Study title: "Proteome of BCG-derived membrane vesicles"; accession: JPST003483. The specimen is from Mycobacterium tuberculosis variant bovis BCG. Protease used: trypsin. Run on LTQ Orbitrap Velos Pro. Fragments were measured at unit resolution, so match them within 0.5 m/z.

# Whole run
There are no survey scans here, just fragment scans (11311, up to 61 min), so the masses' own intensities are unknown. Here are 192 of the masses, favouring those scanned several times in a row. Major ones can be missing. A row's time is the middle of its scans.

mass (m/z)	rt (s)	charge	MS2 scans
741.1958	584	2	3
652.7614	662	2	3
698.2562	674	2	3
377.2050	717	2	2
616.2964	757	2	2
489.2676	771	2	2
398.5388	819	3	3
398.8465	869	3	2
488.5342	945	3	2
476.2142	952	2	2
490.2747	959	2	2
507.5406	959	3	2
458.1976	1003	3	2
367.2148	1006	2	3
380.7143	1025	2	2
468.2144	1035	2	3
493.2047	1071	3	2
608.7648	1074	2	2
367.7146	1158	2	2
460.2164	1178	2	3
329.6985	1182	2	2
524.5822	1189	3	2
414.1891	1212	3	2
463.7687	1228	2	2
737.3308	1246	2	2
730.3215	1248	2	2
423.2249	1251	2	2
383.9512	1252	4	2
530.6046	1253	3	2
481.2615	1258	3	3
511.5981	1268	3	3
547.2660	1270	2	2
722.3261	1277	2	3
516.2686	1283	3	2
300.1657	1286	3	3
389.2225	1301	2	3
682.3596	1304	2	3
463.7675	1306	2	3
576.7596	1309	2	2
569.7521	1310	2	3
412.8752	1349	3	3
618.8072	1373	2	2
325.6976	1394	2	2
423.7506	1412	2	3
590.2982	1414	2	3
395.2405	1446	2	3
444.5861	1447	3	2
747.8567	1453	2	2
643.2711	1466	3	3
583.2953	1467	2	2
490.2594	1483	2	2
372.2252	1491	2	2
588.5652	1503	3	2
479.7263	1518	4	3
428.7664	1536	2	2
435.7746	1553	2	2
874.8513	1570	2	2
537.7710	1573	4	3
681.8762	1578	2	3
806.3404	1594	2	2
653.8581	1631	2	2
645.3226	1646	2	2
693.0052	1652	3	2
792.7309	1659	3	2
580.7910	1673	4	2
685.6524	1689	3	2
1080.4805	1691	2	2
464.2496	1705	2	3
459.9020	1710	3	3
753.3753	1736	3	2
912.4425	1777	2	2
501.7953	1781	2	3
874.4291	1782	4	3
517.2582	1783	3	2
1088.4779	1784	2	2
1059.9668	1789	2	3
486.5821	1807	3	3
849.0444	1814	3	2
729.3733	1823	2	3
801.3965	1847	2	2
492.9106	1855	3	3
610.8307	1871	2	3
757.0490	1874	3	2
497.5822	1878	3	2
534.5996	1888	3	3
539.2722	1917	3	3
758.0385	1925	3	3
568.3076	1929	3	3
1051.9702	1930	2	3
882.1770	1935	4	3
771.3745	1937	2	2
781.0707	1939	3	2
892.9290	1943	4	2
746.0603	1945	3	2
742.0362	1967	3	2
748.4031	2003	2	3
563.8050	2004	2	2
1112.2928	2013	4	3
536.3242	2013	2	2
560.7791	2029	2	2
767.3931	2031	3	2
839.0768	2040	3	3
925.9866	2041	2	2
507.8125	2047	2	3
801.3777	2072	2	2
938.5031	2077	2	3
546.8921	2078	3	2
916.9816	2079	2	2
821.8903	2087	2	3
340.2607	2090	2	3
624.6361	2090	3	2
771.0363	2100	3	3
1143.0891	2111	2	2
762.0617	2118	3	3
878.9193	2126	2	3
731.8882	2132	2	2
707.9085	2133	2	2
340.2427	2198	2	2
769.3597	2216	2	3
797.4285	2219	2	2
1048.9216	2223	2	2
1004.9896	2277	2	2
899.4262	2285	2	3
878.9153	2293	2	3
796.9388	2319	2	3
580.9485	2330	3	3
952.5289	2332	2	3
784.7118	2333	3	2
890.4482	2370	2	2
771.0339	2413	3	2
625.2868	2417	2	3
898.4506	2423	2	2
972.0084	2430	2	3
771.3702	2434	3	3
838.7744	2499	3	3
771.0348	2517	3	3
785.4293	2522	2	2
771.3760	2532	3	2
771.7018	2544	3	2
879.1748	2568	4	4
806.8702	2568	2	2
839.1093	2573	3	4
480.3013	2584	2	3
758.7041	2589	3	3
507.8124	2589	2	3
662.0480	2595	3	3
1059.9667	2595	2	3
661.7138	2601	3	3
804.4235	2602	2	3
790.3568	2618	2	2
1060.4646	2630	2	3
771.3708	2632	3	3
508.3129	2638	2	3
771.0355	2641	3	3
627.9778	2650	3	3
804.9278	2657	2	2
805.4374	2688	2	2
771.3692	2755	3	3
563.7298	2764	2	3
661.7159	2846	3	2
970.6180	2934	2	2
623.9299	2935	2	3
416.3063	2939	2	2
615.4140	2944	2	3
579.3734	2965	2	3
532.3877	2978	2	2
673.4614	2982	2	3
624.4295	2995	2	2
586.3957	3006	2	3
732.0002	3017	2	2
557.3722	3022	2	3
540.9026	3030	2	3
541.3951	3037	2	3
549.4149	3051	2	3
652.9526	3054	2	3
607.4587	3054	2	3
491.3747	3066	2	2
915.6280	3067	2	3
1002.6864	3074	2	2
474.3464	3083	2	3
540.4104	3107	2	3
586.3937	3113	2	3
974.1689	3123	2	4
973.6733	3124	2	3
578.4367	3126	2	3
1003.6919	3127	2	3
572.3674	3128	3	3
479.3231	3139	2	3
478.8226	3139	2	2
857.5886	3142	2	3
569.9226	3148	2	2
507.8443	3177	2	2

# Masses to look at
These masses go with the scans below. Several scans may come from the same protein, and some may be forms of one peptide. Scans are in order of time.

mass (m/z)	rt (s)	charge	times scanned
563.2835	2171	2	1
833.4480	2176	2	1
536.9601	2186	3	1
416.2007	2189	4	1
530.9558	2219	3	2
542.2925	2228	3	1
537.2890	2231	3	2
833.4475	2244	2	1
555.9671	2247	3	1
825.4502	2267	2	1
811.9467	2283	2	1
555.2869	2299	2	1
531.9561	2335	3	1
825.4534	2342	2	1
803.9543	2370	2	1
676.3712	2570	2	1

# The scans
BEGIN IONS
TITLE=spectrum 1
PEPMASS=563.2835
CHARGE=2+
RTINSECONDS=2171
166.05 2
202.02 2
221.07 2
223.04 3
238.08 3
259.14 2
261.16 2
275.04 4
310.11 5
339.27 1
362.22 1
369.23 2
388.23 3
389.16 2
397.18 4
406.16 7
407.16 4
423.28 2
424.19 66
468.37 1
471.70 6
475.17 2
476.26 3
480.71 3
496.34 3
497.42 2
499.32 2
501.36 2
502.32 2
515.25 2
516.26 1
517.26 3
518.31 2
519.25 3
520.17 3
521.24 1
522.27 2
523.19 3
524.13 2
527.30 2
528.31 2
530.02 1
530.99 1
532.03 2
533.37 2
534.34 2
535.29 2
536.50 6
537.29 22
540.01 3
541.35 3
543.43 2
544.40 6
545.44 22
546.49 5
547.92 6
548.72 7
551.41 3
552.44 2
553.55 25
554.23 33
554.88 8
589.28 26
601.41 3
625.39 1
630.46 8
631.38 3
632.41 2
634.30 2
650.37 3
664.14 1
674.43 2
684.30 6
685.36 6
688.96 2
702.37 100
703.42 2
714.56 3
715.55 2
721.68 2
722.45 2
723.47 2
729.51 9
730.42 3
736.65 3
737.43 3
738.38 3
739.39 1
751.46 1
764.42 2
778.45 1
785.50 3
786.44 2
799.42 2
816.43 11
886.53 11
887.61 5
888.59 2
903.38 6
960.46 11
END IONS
Call: M[Oxidation]LTNLINSGF
P(correct): 0.99
Could also be: none
Labelled peaks: y2+ = 223.04 | y3+ = 310.11 | y4+ = 424.19 | y5+ = 537.29 | y6+ = 650.37 | y7+ = 764.42 | b4+ = 476.26 | b5+ = 589.28 | b6+ = 702.37 | b7+ = 816.43 | b8+ = 903.38 | b9+ = 960.46 | y4-H2O+ = 406.16 | y5-H2O+ = 519.25 | b6-H2O+ = 684.30 | b6-NH3+ = 685.36 | b8-NH3+ = 886.53 | precursor-H2O++ = 554.23 | b6+ isotope = 703.42 | b8-NH3+ isotope = 887.61

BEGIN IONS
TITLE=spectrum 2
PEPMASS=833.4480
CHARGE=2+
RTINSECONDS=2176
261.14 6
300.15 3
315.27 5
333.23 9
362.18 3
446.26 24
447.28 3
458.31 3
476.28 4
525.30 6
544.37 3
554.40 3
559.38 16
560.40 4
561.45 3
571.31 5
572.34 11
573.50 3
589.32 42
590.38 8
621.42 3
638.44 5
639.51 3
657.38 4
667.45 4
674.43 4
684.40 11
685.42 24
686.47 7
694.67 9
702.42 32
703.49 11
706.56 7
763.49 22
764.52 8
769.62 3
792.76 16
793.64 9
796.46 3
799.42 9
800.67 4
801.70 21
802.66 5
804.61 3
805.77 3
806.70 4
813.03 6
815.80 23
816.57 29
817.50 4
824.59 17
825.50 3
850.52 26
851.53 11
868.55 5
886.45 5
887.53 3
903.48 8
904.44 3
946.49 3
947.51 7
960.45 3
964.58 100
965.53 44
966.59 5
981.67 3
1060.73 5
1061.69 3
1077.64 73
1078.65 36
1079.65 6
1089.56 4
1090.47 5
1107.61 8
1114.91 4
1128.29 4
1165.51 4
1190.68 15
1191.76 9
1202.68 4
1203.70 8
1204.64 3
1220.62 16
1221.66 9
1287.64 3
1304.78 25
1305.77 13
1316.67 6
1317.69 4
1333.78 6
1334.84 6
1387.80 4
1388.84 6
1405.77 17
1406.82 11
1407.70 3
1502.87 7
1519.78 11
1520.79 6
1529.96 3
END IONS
Against scan 1, this peptide measures about 540.33 Da heavier. Shared peaks include that scan's b4+, b5+, b6+, b7+, b8+ and b9+. Shifted by that mass: scan 1's y2+ to 763.49 (y6+ here), y3+ to 850.52 (y7+ here), y4+ to 964.58 (y8+ here), y5+ to 1077.64 (y9+ here), y6+ to 1190.68 (y10+ here).
Call: M[Oxidation]LTNLINSGFILE[Carbamidomethyl]K
P(correct): 0.90
Could also be: none
Labelled peaks: y2+ = 333.23 | y3+ = 446.26 | y4+ = 559.38 | y5+ = 706.56 | y6+ = 763.49 | y7+ = 850.52 | y8+ = 964.58 | y9+ = 1077.64 | y10+ = 1190.68 | y11+ = 1304.78 | y12+ = 1405.77 | b2+ = 261.14 | b3+ = 362.18 | b4+ = 476.28 | b5+ = 589.32 | b6+ = 702.42 | b7+ = 816.57 | b8+ = 903.48 | b9+ = 960.45 | b10+ = 1107.61 | b11+ = 1220.62 | b12+ = 1333.78 | b13+ = 1519.78 | y2-H2O+ = 315.27 | y8-H2O+ = 946.49 | y8-NH3+ = 947.51 | y11-NH3+ = 1287.64 | y12-H2O+ = 1387.80 | y12-NH3+ = 1388.84 | b4-H2O+ = 458.31 | b5-H2O+ = 571.31 | b5-NH3+ = 572.34 | b6-H2O+ = 684.40 | b6-NH3+ = 685.42 | b7-NH3+ = 799.42 | b8-NH3+ = 886.45 | b10-H2O+ = 1089.56 | b10-NH3+ = 1090.47 | b11-H2O+ = 1202.68 | b11-NH3+ = 1203.70 | b12-NH3+ = 1316.67 | b13-NH3+ = 1502.87 | a6+ = 674.43 | precursor-H2O++ = 824.59 | y3+ isotope = 447.28 | y4+ isotope = 560.40 | b5-NH3+ isotope = 573.50 | b5+ isotope = 590.38 | b6-NH3+ isotope = 686.47 | b6+ isotope = 703.49 | y6+ isotope = 764.52 | b7+ isotope = 817.50 | y7+ isotope = 851.53 | b8-NH3+ isotope = 887.53 | b8+ isotope = 904.44 | y8+ isotope = 965.53 | y9+ isotope = 1078.65 | y10+ isotope = 1191.76 | b11-NH3+ isotope = 1204.64 | b11+ isotope = 1221.66 | y11+ isotope = 1305.77 | b12-NH3+ isotope = 1317.69 | b12+ isotope = 1334.84 | y12+ isotope = 1406.82 | b13+ isotope = 1520.79

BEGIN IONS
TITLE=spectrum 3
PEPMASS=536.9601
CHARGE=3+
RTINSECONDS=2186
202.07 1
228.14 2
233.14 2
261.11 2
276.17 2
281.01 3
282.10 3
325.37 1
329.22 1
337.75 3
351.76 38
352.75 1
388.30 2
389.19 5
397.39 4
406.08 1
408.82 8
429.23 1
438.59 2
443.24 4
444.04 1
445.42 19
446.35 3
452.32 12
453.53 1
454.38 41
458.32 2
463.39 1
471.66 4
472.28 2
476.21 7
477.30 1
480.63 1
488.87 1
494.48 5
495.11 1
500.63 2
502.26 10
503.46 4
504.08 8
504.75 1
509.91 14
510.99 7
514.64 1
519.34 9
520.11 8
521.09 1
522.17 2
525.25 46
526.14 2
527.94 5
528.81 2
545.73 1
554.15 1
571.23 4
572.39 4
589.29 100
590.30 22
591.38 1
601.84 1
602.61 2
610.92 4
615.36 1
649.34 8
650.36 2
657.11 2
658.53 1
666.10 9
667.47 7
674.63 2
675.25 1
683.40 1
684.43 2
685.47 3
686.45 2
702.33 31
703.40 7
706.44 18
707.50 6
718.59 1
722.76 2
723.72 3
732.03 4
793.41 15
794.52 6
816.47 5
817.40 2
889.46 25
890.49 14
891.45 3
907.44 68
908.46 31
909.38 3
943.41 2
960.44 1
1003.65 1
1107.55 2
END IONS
Against scan 2, the neutral mass is about 57.02 Da lighter. The peaks in common include that scan's b2+, b4+, b5+, b6+ and b7+. Shifted by that mass: that scan's y3+ to 389.19, y4+ to 502.26, y5+ to 649.34, y6+ to 706.44, y7+ to 793.41.
Call: M[Oxidation]LTNLINSGFILEK
P(correct): 0.99
Could also be: none
Labelled peaks: y3+ = 389.19 | y4+ = 502.26 | y5+ = 649.34 | y6+ = 706.44 | y7+ = 793.41 | y7++ = 397.39 | y8+ = 907.44 | y8++ = 454.38 | b2+ = 261.11 | b4+ = 476.21 | b5+ = 589.29 | b6+ = 702.33 | b6++ = 351.76 | b7+ = 816.47 | b7++ = 408.82 | b8++ = 452.32 | b11++ = 610.92 | b12++ = 667.47 | y8-H2O+ = 889.46 | y8-H2O++ = 445.42 | y12-H2O++ = 666.10 | b5-H2O+ = 571.23 | b6-H2O+ = 684.43 | b8-H2O++ = 443.24 | b9-H2O++ = 471.66 | b4+ isotope = 477.30 | y4+ isotope = 503.46 | b5+ isotope = 590.30 | y5+ isotope = 650.36 | b6+ isotope = 703.40 | y6+ isotope = 707.50 | y7+ isotope = 794.52 | b7+ isotope = 817.40 | y8-H2O+ isotope = 890.49 | y8+ isotope = 908.46

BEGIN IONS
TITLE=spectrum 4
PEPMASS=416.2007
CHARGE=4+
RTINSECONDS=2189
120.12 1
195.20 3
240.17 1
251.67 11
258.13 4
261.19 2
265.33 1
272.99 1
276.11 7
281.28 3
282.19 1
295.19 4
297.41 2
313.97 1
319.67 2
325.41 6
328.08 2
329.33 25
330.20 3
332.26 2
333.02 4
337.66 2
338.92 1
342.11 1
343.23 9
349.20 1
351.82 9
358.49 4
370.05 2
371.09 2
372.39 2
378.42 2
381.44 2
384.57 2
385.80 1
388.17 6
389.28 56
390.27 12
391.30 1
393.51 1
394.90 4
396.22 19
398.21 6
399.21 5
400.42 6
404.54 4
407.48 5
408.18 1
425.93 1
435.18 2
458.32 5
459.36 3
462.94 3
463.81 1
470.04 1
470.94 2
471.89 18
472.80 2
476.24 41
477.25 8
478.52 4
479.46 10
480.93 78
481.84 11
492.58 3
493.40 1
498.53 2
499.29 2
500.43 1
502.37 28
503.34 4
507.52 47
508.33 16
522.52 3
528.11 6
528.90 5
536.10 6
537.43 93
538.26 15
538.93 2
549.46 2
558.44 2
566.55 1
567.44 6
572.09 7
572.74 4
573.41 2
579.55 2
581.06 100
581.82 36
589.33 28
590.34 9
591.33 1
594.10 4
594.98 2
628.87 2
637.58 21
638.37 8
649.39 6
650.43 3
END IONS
Call: unknown

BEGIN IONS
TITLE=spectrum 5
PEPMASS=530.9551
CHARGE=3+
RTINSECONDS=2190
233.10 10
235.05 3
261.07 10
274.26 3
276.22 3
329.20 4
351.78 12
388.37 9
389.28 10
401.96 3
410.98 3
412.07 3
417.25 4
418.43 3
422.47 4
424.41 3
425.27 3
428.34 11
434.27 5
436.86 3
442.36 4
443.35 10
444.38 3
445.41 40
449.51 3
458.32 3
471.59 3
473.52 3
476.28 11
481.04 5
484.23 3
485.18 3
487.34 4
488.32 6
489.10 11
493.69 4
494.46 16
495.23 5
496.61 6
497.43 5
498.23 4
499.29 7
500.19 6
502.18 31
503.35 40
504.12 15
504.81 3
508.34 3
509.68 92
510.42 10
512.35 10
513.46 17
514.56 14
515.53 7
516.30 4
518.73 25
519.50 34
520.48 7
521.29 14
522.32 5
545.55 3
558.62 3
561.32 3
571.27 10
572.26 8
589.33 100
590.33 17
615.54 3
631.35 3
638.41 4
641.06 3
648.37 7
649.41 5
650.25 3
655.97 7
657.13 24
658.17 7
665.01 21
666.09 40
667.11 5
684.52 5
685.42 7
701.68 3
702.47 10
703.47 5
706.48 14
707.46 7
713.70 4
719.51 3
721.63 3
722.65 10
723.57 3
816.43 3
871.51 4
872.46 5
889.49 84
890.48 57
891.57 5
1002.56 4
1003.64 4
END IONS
Relative to scan 3, this peptide measures about 18.02 Da lighter. The peaks in common include that scan's b2+, b4+, b5+, b6+, b6++, b7+, y3+ and y6+. Shifted by that mass, divided by the ion's charge: scan 3's b8++ to 443.35, y7++ to 388.37, y8+ to 889.49, y8++ to 445.41.
Call: M[Oxidation]LTNLINS[Dehydrated]GFILEK
P(correct): 0.90
Could also be: none
Labelled peaks: y2+ = 276.22 | y3+ = 389.28 | y6+ = 706.48 | y7++ = 388.37 | y8+ = 889.49 | y8++ = 445.41 | y9+ = 1002.56 | y12++ = 666.09 | y13++ = 722.65 | b2+ = 261.07 | b4+ = 476.28 | b5+ = 589.33 | b6+ = 702.47 | b6++ = 351.78 | b7+ = 816.43 | b8++ = 443.35 | y12-H2O++ = 657.13 | b5-H2O+ = 571.27 | b6-NH3+ = 685.42 | a2+ = 233.10 | y9++ or y4+ = 502.18 | b5+ isotope = 590.33 | b6+ isotope = 703.47 | y6+ isotope = 707.46 | y8+ isotope = 890.48

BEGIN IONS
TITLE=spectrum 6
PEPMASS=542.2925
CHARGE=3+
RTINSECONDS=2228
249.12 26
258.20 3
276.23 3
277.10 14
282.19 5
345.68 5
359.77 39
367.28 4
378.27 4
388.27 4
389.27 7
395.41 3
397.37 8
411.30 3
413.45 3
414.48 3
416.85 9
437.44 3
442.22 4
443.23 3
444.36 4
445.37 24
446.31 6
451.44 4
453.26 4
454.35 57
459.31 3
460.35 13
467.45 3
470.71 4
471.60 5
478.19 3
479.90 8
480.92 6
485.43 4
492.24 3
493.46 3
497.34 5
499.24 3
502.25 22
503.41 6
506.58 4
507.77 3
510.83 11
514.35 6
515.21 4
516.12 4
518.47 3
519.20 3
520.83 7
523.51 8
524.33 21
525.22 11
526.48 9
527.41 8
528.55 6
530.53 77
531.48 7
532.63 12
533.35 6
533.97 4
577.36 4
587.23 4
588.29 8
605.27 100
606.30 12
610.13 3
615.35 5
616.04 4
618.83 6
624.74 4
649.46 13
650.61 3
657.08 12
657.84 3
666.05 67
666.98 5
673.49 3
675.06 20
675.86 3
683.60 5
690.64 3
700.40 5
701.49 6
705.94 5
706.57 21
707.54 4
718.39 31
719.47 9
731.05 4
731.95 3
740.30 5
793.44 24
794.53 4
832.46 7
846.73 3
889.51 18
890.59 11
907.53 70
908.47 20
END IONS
Against scan 3, this peptide measures about 16.00 Da heavier. The peaks in common include scan 3's y3+, y4+, y5+, y7+, y8+ and y8++. Moved by the same mass, divided by the ion's charge: that scan's b2+ to 277.10, b4+ to 492.24, b5+ to 605.27, b6+ to 718.39, b6++ to 359.77.
Call: M[Dioxidation]LTNLINSGFILEK
P(correct): 0.90
Could also be: none
Labelled peaks: y2+ = 276.23 | y3+ = 389.27 | y4+ = 502.25 | y5+ = 649.46 | y7+ = 793.44 | y8+ = 907.53 | y8++ = 454.35 | y9++ = 510.83 | y12++ = 675.06 | b2+ = 277.10 | b4+ = 492.24 | b5+ = 605.27 | b6+ = 718.39 | b6++ = 359.77 | b7+ = 832.46 | b7++ = 416.85 | b8++ = 460.35 | y8-H2O+ = 889.51 | y8-H2O++ = 445.37 | b6-H2O+ = 700.40 | a2+ = 249.12 | y4+ isotope = 503.41 | b5+ isotope = 606.30 | y5+ isotope = 650.61 | b6+ isotope = 719.47 | y7+ isotope = 794.53 | y8-H2O+ isotope = 890.59 | y8+ isotope = 908.47

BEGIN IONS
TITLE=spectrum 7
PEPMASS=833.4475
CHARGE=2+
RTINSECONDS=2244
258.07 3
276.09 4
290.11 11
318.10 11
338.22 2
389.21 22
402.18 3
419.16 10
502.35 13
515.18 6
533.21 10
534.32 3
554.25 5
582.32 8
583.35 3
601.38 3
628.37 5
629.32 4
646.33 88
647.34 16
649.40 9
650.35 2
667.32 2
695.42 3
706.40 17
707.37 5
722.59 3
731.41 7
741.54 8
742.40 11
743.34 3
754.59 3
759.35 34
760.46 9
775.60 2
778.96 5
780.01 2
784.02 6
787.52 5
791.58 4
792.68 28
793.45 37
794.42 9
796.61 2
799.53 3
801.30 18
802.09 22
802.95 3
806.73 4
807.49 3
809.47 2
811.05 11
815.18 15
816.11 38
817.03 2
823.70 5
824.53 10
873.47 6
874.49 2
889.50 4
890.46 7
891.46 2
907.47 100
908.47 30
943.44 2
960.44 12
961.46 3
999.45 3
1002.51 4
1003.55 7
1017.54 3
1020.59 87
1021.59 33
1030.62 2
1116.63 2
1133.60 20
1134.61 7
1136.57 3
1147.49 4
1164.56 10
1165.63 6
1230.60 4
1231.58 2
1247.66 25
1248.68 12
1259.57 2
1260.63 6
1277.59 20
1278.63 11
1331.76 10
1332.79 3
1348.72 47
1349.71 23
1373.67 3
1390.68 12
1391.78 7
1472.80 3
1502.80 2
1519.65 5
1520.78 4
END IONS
Against scan 3, the neutral mass is about 57.02 Da heavier. Recurring here: that scan's y3+, y4+, y5+, y6+, y7+ and y8+. Shifted by that mass: that scan's b2+ to 318.10, b4+ to 533.21, b5+ to 646.33, b6+ to 759.35, b7+ to 873.47.
Call: [Carbamidomethyl]-M[Oxidation]LTNLINSGFILEK
P(correct): 0.70
Could also be: anything else, 0.30
Labelled peaks: y2+ = 276.09 | y3+ = 389.21 | y4+ = 502.35 | y5+ = 649.40 | y6+ = 706.40 | y7+ = 793.45 | y8+ = 907.47 | y9+ = 1020.59 | y10+ = 1133.60 | y11+ = 1247.66 | y12+ = 1348.72 | b2+ = 318.10 | b3+ = 419.16 | b4+ = 533.21 | b5+ = 646.33 | b6+ = 759.35 | b7+ = 873.47 | b8+ = 960.44 | b9+ = 1017.54 | b10+ = 1164.56 | b11+ = 1277.59 | b12+ = 1390.68 | b13+ = 1519.65 | y2-H2O+ = 258.07 | y8-H2O+ = 889.50 | y8-NH3+ = 890.46 | y9-H2O+ = 1002.51 | y9-NH3+ = 1003.55 | y10-NH3+ = 1116.63 | y11-NH3+ = 1230.60 | y12-NH3+ = 1331.76 | b4-H2O+ = 515.18 | b5-H2O+ = 628.37 | b6-NH3+ = 742.40 | b8-NH3+ = 943.44 | b9-H2O+ = 999.45 | b10-NH3+ = 1147.49 | b11-H2O+ = 1259.57 | b11-NH3+ = 1260.63 | b12-NH3+ = 1373.67 | b13-NH3+ = 1502.80 | a2+ = 290.11 | a10+ = 1136.57 | precursor-H2O++ = 824.53 | b4+ isotope = 534.32 | b5+ isotope = 647.34 | y5+ isotope = 650.35 | y6+ isotope = 707.37 | b6-NH3+ isotope = 743.34 | b6+ isotope = 760.46 | y7+ isotope = 794.42 | b7+ isotope = 874.49 | y8-NH3+ isotope = 891.46 | y8+ isotope = 908.47 | b8+ isotope = 961.46 | y9+ isotope = 1021.59 | y10+ isotope = 1134.61 | b10+ isotope = 1165.63 | y11-NH3+ isotope = 1231.58 | y11+ isotope = 1248.68 | b11+ isotope = 1278.63 | y12-NH3+ isotope = 1332.79 | y12+ isotope = 1349.71 | b12+ isotope = 1391.78 | b13+ isotope = 1520.78

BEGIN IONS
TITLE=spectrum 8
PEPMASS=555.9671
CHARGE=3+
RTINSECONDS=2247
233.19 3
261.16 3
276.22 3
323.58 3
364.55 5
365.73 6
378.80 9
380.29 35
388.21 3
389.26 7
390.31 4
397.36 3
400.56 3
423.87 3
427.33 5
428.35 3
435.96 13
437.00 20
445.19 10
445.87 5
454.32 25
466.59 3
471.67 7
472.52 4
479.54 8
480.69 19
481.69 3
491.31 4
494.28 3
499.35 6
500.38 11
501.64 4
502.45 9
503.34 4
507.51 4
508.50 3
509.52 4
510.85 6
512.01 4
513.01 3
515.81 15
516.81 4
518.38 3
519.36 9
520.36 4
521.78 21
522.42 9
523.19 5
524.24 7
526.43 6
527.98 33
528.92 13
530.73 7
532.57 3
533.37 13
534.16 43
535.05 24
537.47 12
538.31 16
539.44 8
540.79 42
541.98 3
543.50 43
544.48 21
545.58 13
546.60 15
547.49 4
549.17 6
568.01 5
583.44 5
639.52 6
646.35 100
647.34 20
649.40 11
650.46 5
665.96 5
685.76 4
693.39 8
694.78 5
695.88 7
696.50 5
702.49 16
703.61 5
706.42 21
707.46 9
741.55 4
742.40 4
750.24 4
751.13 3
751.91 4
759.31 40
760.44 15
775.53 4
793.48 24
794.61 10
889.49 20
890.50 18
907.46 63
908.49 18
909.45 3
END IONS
Call: unknown

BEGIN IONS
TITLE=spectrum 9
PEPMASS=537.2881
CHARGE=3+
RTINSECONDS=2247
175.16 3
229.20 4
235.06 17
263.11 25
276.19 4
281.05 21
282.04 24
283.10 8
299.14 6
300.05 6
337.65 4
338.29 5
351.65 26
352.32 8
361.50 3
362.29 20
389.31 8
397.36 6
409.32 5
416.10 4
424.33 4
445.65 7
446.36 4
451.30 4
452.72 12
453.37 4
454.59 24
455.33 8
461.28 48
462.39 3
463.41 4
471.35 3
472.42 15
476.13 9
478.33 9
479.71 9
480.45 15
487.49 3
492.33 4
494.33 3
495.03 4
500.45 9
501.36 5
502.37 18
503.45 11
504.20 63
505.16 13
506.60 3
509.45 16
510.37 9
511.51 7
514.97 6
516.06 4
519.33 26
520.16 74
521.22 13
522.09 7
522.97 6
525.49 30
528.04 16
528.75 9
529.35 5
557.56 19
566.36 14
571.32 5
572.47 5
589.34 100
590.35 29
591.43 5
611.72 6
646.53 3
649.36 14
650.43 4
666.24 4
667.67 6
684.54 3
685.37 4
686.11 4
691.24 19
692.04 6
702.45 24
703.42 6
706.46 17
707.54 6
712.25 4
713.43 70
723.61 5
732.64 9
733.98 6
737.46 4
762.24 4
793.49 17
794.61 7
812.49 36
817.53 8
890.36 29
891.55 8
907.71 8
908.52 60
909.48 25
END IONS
Compared with scan 3, this peptide measures about 0.98 Da heavier. Recurring here: that scan's b6+, b8++, y3+, y4+, y5+, y6+, y7+ and y7++.
Call: M[Oxidation]LTNLIN[Deamidated]SGFILEK
P(correct): 0.99
Could also be: none
Labelled peaks: y2+ = 276.19 | y3+ = 389.31 | y4+ = 502.37 | y5+ = 649.36 | y6+ = 706.46 | y7+ = 793.49 | y7++ = 397.36 | y8+ = 908.52 | b3+ = 362.29 | b5+ = 589.34 | b6+ = 702.45 | b7+ = 817.53 | b8++ = 452.72 | b13++ = 732.64 | b5-H2O+ = 571.32 | b6-NH3+ = 685.37 | b9-H2O++ = 472.42 | b5+ isotope = 590.35 | y5+ isotope = 650.43 | b6+ isotope = 703.42 | y6+ isotope = 707.54 | y7+ isotope = 794.61 | y8+ isotope = 909.48

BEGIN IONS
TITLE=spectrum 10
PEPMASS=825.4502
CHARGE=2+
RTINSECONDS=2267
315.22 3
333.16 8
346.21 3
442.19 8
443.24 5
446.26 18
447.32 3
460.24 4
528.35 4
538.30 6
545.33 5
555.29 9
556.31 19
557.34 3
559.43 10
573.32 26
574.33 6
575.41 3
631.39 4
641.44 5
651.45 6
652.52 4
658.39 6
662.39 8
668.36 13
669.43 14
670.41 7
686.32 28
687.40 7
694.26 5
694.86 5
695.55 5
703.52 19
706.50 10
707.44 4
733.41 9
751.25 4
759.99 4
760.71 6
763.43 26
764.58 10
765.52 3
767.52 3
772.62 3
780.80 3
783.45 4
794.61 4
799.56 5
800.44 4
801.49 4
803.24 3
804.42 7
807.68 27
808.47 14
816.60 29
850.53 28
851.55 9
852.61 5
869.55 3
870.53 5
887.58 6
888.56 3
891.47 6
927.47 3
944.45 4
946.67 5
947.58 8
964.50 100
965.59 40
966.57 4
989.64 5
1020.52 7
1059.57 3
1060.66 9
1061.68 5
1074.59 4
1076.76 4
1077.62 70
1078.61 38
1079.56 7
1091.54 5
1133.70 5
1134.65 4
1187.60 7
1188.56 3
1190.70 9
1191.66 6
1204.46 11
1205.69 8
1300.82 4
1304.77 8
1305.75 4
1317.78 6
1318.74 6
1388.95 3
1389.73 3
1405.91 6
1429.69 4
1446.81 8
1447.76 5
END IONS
Compared with scan 2, the neutral mass is about 16.00 Da lighter. Shared peaks include that scan's y4+, y5+, y6+, y7+, y8+, y9+, y10+ and y11+. Shifted by that mass: scan 2's b3+ to 346.21, b4+ to 460.24, b5+ to 573.32, b6+ to 686.32, b8+ to 887.58.
Call: MLTNLINSGFILEK[Carbamidomethyl]
P(correct): 0.55
Could also be: MLTNLINSGFILE[Carbamidomethyl]K, 0.20; anything else, 0.25
Positional isomers that this scan does not fully resolve.
Labelled peaks (first sequence): y2+ = 333.16 | y3+ = 446.26 | y4+ = 559.43 | y5+ = 706.50 | y6+ = 763.43 | y7+ = 850.53 | y8+ = 964.50 | y9+ = 1077.62 | y10+ = 1190.70 | y11+ = 1304.77 | y12++ = 703.52 | y13++ = 759.99 | b3+ = 346.21 | b4+ = 460.24 | b5+ = 573.32 | b6+ = 686.32 | b8+ = 887.58 | b9+ = 944.45 | b10+ = 1091.54 | b12+ = 1317.78 | b13+ = 1446.81 | y2-H2O+ = 315.22 | y8-NH3+ = 947.58 | y9-H2O+ = 1059.57 | y9-NH3+ = 1060.66 | b4-H2O+ = 442.19 | b5-H2O+ = 555.29 | b5-NH3+ = 556.31 | b6-H2O+ = 668.36 | b6-NH3+ = 669.43 | b7-NH3+ = 783.45 | b8-H2O+ = 869.55 | b8-NH3+ = 870.53 | b9-NH3+ = 927.47 | b10-NH3+ = 1074.59 | b11-NH3+ = 1187.60 | b13-NH3+ = 1429.69 | a5+ = 545.33 | a6+ = 658.39 | precursor-H2O++ = 816.60 | y3+ isotope = 447.32 | b5-NH3+ isotope = 557.34 | b5+ isotope = 574.33 | b6-NH3+ isotope = 670.41 | b6+ isotope = 687.40 | y5+ isotope = 707.44 | y6+ isotope = 764.58 | y7+ isotope = 851.55 | b8+ isotope = 888.56 | y8+ isotope = 965.59 | y9-NH3+ isotope = 1061.68 | y9+ isotope = 1078.61 | b11-NH3+ isotope = 1188.56 | y10+ isotope = 1191.66 | y11+ isotope = 1305.75 | b13+ isotope = 1447.76

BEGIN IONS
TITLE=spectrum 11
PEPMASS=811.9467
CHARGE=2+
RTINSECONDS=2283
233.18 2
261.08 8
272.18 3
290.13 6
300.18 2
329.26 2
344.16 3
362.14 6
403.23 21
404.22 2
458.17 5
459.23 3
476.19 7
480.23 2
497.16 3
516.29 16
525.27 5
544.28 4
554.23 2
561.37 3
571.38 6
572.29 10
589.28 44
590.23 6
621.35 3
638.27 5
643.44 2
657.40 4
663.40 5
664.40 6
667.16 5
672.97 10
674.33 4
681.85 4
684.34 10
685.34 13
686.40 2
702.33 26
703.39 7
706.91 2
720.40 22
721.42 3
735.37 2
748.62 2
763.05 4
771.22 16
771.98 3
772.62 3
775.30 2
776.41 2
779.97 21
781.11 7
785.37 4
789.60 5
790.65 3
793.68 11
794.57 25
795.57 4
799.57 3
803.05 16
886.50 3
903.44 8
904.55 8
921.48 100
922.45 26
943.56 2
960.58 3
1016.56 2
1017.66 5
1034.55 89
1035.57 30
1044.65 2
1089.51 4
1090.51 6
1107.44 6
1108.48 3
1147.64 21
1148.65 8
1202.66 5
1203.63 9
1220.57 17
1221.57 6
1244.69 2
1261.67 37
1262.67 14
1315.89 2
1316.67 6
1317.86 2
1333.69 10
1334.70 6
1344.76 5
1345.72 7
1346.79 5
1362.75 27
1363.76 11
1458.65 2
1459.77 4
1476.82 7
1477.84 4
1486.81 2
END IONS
Relative to scan 3, the neutral mass is about 14.02 Da heavier. Shared peaks include scan 3's b2+, b4+, b5+ and b6+. Shifted by that mass: scan 3's y3+ to 403.23, y4+ to 516.29, y5+ to 663.40, y6+ to 720.40, y8+ to 921.48.
Call: M[Oxidation]LTNLINSGFILE[Methyl]K
P(correct): 0.90
Could also be: none
Labelled peaks: y2+ = 290.13 | y3+ = 403.23 | y4+ = 516.29 | y5+ = 663.40 | y6+ = 720.40 | y8+ = 921.48 | y9+ = 1034.55 | y10+ = 1147.64 | y11+ = 1261.67 | y12+ = 1362.75 | y12++ = 681.85 | b2+ = 261.08 | b3+ = 362.14 | b4+ = 476.19 | b5+ = 589.28 | b6+ = 702.33 | b8+ = 903.44 | b9+ = 960.58 | b10+ = 1107.44 | b11+ = 1220.57 | b12+ = 1333.69 | b13+ = 1476.82 | y2-H2O+ = 272.18 | y9-H2O+ = 1016.56 | y11-NH3+ = 1244.69 | y12-H2O+ = 1344.76 | y12-NH3+ = 1345.72 | y12-H2O++ = 672.97 | b3-H2O+ = 344.16 | b4-H2O+ = 458.17 | b5-H2O+ = 571.38 | b5-NH3+ = 572.29 | b6-H2O+ = 684.34 | b6-NH3+ = 685.34 | b8-NH3+ = 886.50 | b10-H2O+ = 1089.51 | b10-NH3+ = 1090.51 | b11-H2O+ = 1202.66 | b11-NH3+ = 1203.63 | b12-NH3+ = 1316.67 | b13-NH3+ = 1459.77 | a2+ = 233.18 | a5+ = 561.37 | a6+ = 674.33 | precursor-H2O++ = 803.05 | y3+ isotope = 404.22 | b5+ isotope = 590.23 | b6-NH3+ isotope = 686.40 | y6+ isotope = 721.42 | y8+ isotope = 922.45 | y9+ isotope = 1035.57 | b10+ isotope = 1108.48 | y10+ isotope = 1148.65 | b11+ isotope = 1221.57 | y11+ isotope = 1262.67 | b12-NH3+ isotope = 1317.86 | b12+ isotope = 1334.70 | y12-NH3+ isotope = 1346.79 | y12+ isotope = 1363.76 | b13+ isotope = 1477.84

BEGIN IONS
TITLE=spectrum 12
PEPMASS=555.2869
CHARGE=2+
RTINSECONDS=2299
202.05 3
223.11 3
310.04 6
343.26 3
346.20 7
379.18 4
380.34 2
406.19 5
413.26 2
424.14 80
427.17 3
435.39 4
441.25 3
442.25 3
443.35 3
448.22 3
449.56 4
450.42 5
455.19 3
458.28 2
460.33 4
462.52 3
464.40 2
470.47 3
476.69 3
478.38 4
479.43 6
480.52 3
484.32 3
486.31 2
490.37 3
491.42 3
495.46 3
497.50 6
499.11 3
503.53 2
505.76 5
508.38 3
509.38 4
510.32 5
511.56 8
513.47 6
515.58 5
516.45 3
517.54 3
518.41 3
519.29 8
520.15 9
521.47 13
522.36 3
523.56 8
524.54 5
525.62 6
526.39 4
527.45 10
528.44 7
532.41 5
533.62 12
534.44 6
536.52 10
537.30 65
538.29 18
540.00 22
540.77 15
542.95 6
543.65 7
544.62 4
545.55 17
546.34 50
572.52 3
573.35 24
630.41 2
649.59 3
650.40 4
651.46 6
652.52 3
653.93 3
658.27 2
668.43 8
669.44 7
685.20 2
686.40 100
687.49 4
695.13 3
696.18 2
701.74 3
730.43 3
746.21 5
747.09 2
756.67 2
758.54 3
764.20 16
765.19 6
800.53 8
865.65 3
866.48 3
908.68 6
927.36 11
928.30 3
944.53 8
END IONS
Against scan 1, this peptide measures about 15.99 Da lighter. The peaks in common include that scan's y2+, y4+, y5+ and y6+. Moved by the same mass: that scan's b4+ to 460.33, b5+ to 573.35, b6+ to 686.40, b7+ to 800.53, b9+ to 944.53.
Call: MLTNLINSGF
P(correct): 0.99
Could also be: none
Labelled peaks: y2+ = 223.11 | y4+ = 424.14 | y5+ = 537.30 | y6+ = 650.40 | b3+ = 346.20 | b4+ = 460.33 | b5+ = 573.35 | b6+ = 686.40 | b7+ = 800.53 | b9+ = 944.53 | y4-H2O+ = 406.19 | y5-H2O+ = 519.29 | b6-H2O+ = 668.43 | precursor-H2O++ = 546.34 | y5+ isotope = 538.29 | b6+ isotope = 687.49

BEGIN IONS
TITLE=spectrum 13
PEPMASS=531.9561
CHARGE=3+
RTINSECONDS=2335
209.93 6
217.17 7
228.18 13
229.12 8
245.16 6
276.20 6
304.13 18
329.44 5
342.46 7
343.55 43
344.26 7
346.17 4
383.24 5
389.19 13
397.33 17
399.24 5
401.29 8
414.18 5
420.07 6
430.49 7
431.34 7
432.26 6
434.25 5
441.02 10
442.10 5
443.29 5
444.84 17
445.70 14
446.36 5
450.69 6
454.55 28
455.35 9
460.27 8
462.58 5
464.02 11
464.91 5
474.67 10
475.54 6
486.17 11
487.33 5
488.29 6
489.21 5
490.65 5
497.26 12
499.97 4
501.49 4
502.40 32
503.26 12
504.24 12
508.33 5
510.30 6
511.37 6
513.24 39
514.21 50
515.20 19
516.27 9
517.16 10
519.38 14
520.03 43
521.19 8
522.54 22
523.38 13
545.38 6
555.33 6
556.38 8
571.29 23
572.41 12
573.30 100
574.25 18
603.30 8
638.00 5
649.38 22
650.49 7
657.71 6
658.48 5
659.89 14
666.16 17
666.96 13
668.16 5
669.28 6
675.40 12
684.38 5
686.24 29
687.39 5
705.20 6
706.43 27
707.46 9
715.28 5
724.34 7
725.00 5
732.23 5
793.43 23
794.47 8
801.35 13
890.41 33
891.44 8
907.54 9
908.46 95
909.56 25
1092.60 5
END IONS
Against scan 9, this peptide measures about 16.00 Da lighter. The peaks in common include scan 9's y2+, y3+, y4+, y5+, y6+, y7+, y7++ and y8+. Moved by the same mass, divided by the ion's charge: scan 9's b3+ to 346.17, b5+ to 573.30, b6+ to 686.24, b7+ to 801.35, b8++ to 444.84.
Call: MLTNLIN[Deamidated]SGFILEK
P(correct): 0.99
Could also be: none
Labelled peaks: y2+ = 276.20 | y3+ = 389.19 | y4+ = 502.40 | y5+ = 649.38 | y6+ = 706.43 | y7+ = 793.43 | y7++ = 397.33 | y8+ = 908.46 | y12++ = 675.40 | b2+ = 245.16 | b3+ = 346.17 | b4+ = 460.27 | b5+ = 573.30 | b6+ = 686.24 | b7+ = 801.35 | b7++ = 401.29 | b8++ = 444.84 | b10+ = 1092.60 | b11++ = 603.30 | b12++ = 659.89 | b13++ = 724.34 | b5-H2O+ = 555.33 | a2+ = 217.17 | y4+ isotope = 503.26 | b5+ isotope = 574.25 | y5+ isotope = 650.49 | b6+ isotope = 687.39 | y6+ isotope = 707.46 | y7+ isotope = 794.47 | y8+ isotope = 909.56

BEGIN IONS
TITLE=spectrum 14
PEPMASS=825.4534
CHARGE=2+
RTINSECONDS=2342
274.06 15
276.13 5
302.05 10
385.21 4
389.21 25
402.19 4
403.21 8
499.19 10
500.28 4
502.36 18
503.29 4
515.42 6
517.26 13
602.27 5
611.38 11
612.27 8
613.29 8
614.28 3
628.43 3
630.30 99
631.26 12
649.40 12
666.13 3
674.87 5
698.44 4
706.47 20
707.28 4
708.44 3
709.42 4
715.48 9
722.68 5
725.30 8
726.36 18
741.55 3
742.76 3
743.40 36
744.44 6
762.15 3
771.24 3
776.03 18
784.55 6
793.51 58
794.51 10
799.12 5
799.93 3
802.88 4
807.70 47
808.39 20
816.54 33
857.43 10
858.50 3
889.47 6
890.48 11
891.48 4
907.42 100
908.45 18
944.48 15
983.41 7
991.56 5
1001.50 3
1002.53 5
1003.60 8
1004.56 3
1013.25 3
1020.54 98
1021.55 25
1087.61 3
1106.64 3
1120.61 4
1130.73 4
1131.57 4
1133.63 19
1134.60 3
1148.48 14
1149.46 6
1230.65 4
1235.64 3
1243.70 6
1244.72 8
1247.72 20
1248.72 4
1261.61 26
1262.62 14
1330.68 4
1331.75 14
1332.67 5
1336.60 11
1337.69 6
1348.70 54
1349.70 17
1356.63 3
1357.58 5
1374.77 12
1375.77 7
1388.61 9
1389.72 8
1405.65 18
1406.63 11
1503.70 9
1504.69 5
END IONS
Relative to scan 6, the neutral mass is about 25.04 Da heavier. Recurring here: scan 6's y2+, y3+, y4+, y5+, y7+, y8+ and y12++. Moved by the same mass: that scan's b2+ to 302.05, b4+ to 517.26, b5+ to 630.30, b6+ to 743.40, b7+ to 857.43.
Call: [Carbamidomethyl]-MLTNLINSGFILEK
P(correct): 0.65
Could also be: anything else, 0.35
Labelled peaks: y2+ = 276.13 | y3+ = 389.21 | y4+ = 502.36 | y5+ = 649.40 | y6+ = 706.47 | y7+ = 793.51 | y8+ = 907.42 | y9+ = 1020.54 | y10+ = 1133.63 | y11+ = 1247.72 | y12+ = 1348.70 | y12++ = 674.87 | b2+ = 302.05 | b3+ = 403.21 | b4+ = 517.26 | b5+ = 630.30 | b6+ = 743.40 | b7+ = 857.43 | b8+ = 944.48 | b9+ = 1001.50 | b10+ = 1148.48 | b11+ = 1261.61 | b12+ = 1374.77 | b13+ = 1503.70 | y8-H2O+ = 889.47 | y8-NH3+ = 890.48 | y9-H2O+ = 1002.53 | y9-NH3+ = 1003.60 | y11-NH3+ = 1230.65 | y12-H2O+ = 1330.68 | y12-NH3+ = 1331.75 | b3-H2O+ = 385.21 | b4-H2O+ = 499.19 | b5-NH3+ = 613.29 | b6-H2O+ = 725.30 | b6-NH3+ = 726.36 | b9-H2O+ = 983.41 | b10-NH3+ = 1131.57 | b11-H2O+ = 1243.70 | b12-H2O+ = 1356.63 | a2+ = 274.06 | a5+ = 602.27 | a6+ = 715.48 | precursor-H2O++ = 816.54 | y4+ isotope = 503.29 | b5-NH3+ isotope = 614.28 | b5+ isotope = 631.26 | y6+ isotope = 707.28 | b6+ isotope = 744.44 | y7+ isotope = 794.51 | b7+ isotope = 858.50 | y8-NH3+ isotope = 891.48 | y8+ isotope = 908.45 | y9-NH3+ isotope = 1004.56 | y9+ isotope = 1021.55 | y10+ isotope = 1134.60 | b10+ isotope = 1149.46 | y11+ isotope = 1248.72 | b11+ isotope = 1262.62 | y12-NH3+ isotope = 1332.67 | y12+ isotope = 1349.70 | b12+ isotope = 1375.77 | b13+ isotope = 1504.69

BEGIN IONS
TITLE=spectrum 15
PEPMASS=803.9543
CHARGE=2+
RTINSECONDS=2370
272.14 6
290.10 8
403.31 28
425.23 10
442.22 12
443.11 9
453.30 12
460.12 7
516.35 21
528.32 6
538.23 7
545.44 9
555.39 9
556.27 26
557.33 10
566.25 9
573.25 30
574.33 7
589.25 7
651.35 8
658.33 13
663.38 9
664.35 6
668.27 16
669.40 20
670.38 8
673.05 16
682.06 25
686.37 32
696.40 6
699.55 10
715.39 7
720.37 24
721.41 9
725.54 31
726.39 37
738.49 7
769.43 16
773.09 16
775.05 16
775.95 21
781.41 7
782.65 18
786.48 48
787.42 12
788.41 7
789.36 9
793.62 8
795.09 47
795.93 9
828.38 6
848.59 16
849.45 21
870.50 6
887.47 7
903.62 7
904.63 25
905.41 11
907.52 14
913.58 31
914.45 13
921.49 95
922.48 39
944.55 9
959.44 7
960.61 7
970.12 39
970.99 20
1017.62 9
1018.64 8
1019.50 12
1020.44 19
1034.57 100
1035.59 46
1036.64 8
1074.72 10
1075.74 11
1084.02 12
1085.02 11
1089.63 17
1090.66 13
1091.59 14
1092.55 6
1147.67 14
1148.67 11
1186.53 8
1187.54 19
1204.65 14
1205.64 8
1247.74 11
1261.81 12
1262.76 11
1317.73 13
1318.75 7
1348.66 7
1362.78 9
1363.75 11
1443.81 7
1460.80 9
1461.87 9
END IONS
Against scan 11, the neutral mass is about 15.98 Da lighter. The peaks in common include that scan's y5+, y6+, y8+, y9+, y10+, y11+, y12+ and y12++. Moved by the same mass: scan 11's b4+ to 460.12, b5+ to 573.25, b6+ to 686.37, b8+ to 887.47, b9+ to 944.55.
Call: MLTNLINSGFILE[Methyl]K
P(correct): 0.90
Could also be: none
Labelled peaks: y2+ = 290.10 | y3+ = 403.31 | y4+ = 516.35 | y5+ = 663.38 | y6+ = 720.37 | y8+ = 921.49 | y9+ = 1034.57 | y10+ = 1147.67 | y11+ = 1261.81 | y12+ = 1362.78 | y12++ = 682.06 | y13++ = 738.49 | b4+ = 460.12 | b5+ = 573.25 | b6+ = 686.37 | b8+ = 887.47 | b9+ = 944.55 | b10+ = 1091.59 | b11+ = 1204.65 | b12+ = 1317.73 | b13+ = 1460.80 | y2-H2O+ = 272.14 | y8-H2O+ = 903.62 | b4-H2O+ = 442.22 | b5-NH3+ = 556.27 | b6-H2O+ = 668.27 | b6-NH3+ = 669.40 | b8-NH3+ = 870.50 | b11-H2O+ = 1186.53 | b11-NH3+ = 1187.54 | b13-NH3+ = 1443.81 | a6+ = 658.33 | precursor-H2O++ = 795.09 | b5-NH3+ isotope = 557.33 | b6-NH3+ isotope = 670.38 | y6+ isotope = 721.41 | y8+ isotope = 922.48 | y9+ isotope = 1035.59 | b10+ isotope = 1092.55 | y10+ isotope = 1148.67 | b11+ isotope = 1205.64 | y11+ isotope = 1262.76 | b12+ isotope = 1318.75 | b13+ isotope = 1461.87

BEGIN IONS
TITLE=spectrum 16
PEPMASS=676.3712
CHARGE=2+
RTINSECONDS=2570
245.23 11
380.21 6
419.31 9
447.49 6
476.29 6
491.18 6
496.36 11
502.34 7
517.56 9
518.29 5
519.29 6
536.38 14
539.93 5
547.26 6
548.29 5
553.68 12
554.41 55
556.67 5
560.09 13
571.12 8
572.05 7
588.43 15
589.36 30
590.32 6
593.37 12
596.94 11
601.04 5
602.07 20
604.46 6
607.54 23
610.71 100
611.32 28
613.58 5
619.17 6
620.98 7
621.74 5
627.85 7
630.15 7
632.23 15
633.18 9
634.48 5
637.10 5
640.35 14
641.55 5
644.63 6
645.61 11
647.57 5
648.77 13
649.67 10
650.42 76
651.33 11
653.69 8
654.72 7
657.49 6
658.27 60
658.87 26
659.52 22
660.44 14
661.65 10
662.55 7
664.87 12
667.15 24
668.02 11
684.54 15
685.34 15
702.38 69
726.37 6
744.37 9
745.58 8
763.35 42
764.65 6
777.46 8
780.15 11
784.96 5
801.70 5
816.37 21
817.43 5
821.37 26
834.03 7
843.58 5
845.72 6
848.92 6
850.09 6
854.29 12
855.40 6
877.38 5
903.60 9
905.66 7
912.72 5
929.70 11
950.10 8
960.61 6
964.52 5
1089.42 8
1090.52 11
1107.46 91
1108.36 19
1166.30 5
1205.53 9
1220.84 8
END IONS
Against scan 1, the neutral mass is about 226.18 Da heavier. The peaks in common include that scan's b4+, b5+, b6+, b7+, b8+ and b9+. Moved by the same mass: scan 1's y3+ to 536.38 (y5+ here), y4+ to 650.42 (y6+ here), y5+ to 763.35 (y7+ here).
Call: M[Oxidation]LTNLINSGFIL
P(correct): 0.99
Could also be: none
Labelled peaks: y2+ = 245.23 | y5+ = 536.38 | y6+ = 650.42 | y7+ = 763.35 | b4+ = 476.29 | b5+ = 589.36 | b6+ = 702.38 | b7+ = 816.37 | b8+ = 903.60 | b9+ = 960.61 | b10+ = 1107.46 | y5-H2O+ = 518.29 | b6-NH3+ = 685.34 | b10-NH3+ = 1090.52 | b5+ isotope = 590.32 | y6+ isotope = 651.33 | b7+ isotope = 817.43 | b10+ isotope = 1108.36

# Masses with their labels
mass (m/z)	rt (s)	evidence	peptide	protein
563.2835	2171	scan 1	M[Oxidation]LTNLINSGF	glnA1
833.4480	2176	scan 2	M[Oxidation]LTNLINSGFILE[Carbamidomethyl]K	glnA1
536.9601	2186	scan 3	M[Oxidation]LTNLINSGFILEK	glnA1
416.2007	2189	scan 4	unlabelled	-
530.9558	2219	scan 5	M[Oxidation]LTNLINS[Dehydrated]GFILEK	glnA1
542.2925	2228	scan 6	M[Dioxidation]LTNLINSGFILEK	glnA1
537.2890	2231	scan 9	M[Oxidation]LTNLIN[Deamidated]SGFILEK	glnA1
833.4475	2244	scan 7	[Carbamidomethyl]-M[Oxidation]LTNLINSGFILEK (uncertain)	glnA1, if the peptide is right
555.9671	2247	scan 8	unlabelled	-
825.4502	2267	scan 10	MLTNLINSGFILEK[Carbamidomethyl] (uncertain)	glnA1, if the peptide is right
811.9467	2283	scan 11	M[Oxidation]LTNLINSGFILE[Methyl]K	glnA1
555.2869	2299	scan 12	MLTNLINSGF	glnA1
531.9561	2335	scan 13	MLTNLIN[Deamidated]SGFILEK	glnA1
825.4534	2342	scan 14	[Carbamidomethyl]-MLTNLINSGFILEK (uncertain)	glnA1, if the peptide is right
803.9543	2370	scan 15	MLTNLINSGFILE[Methyl]K	glnA1
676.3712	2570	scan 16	M[Oxidation]LTNLINSGFIL	glnA1

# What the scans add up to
- Scans 1, 2, 3, 5, 6, 9, 11, 12, 13, 15 and 16: 3 peptides of Glutamine synthetase (glnA1, P9WN39). These scans cover residues 202-215 of its 478 residues. Scans 7, 10 and 14 may belong here too.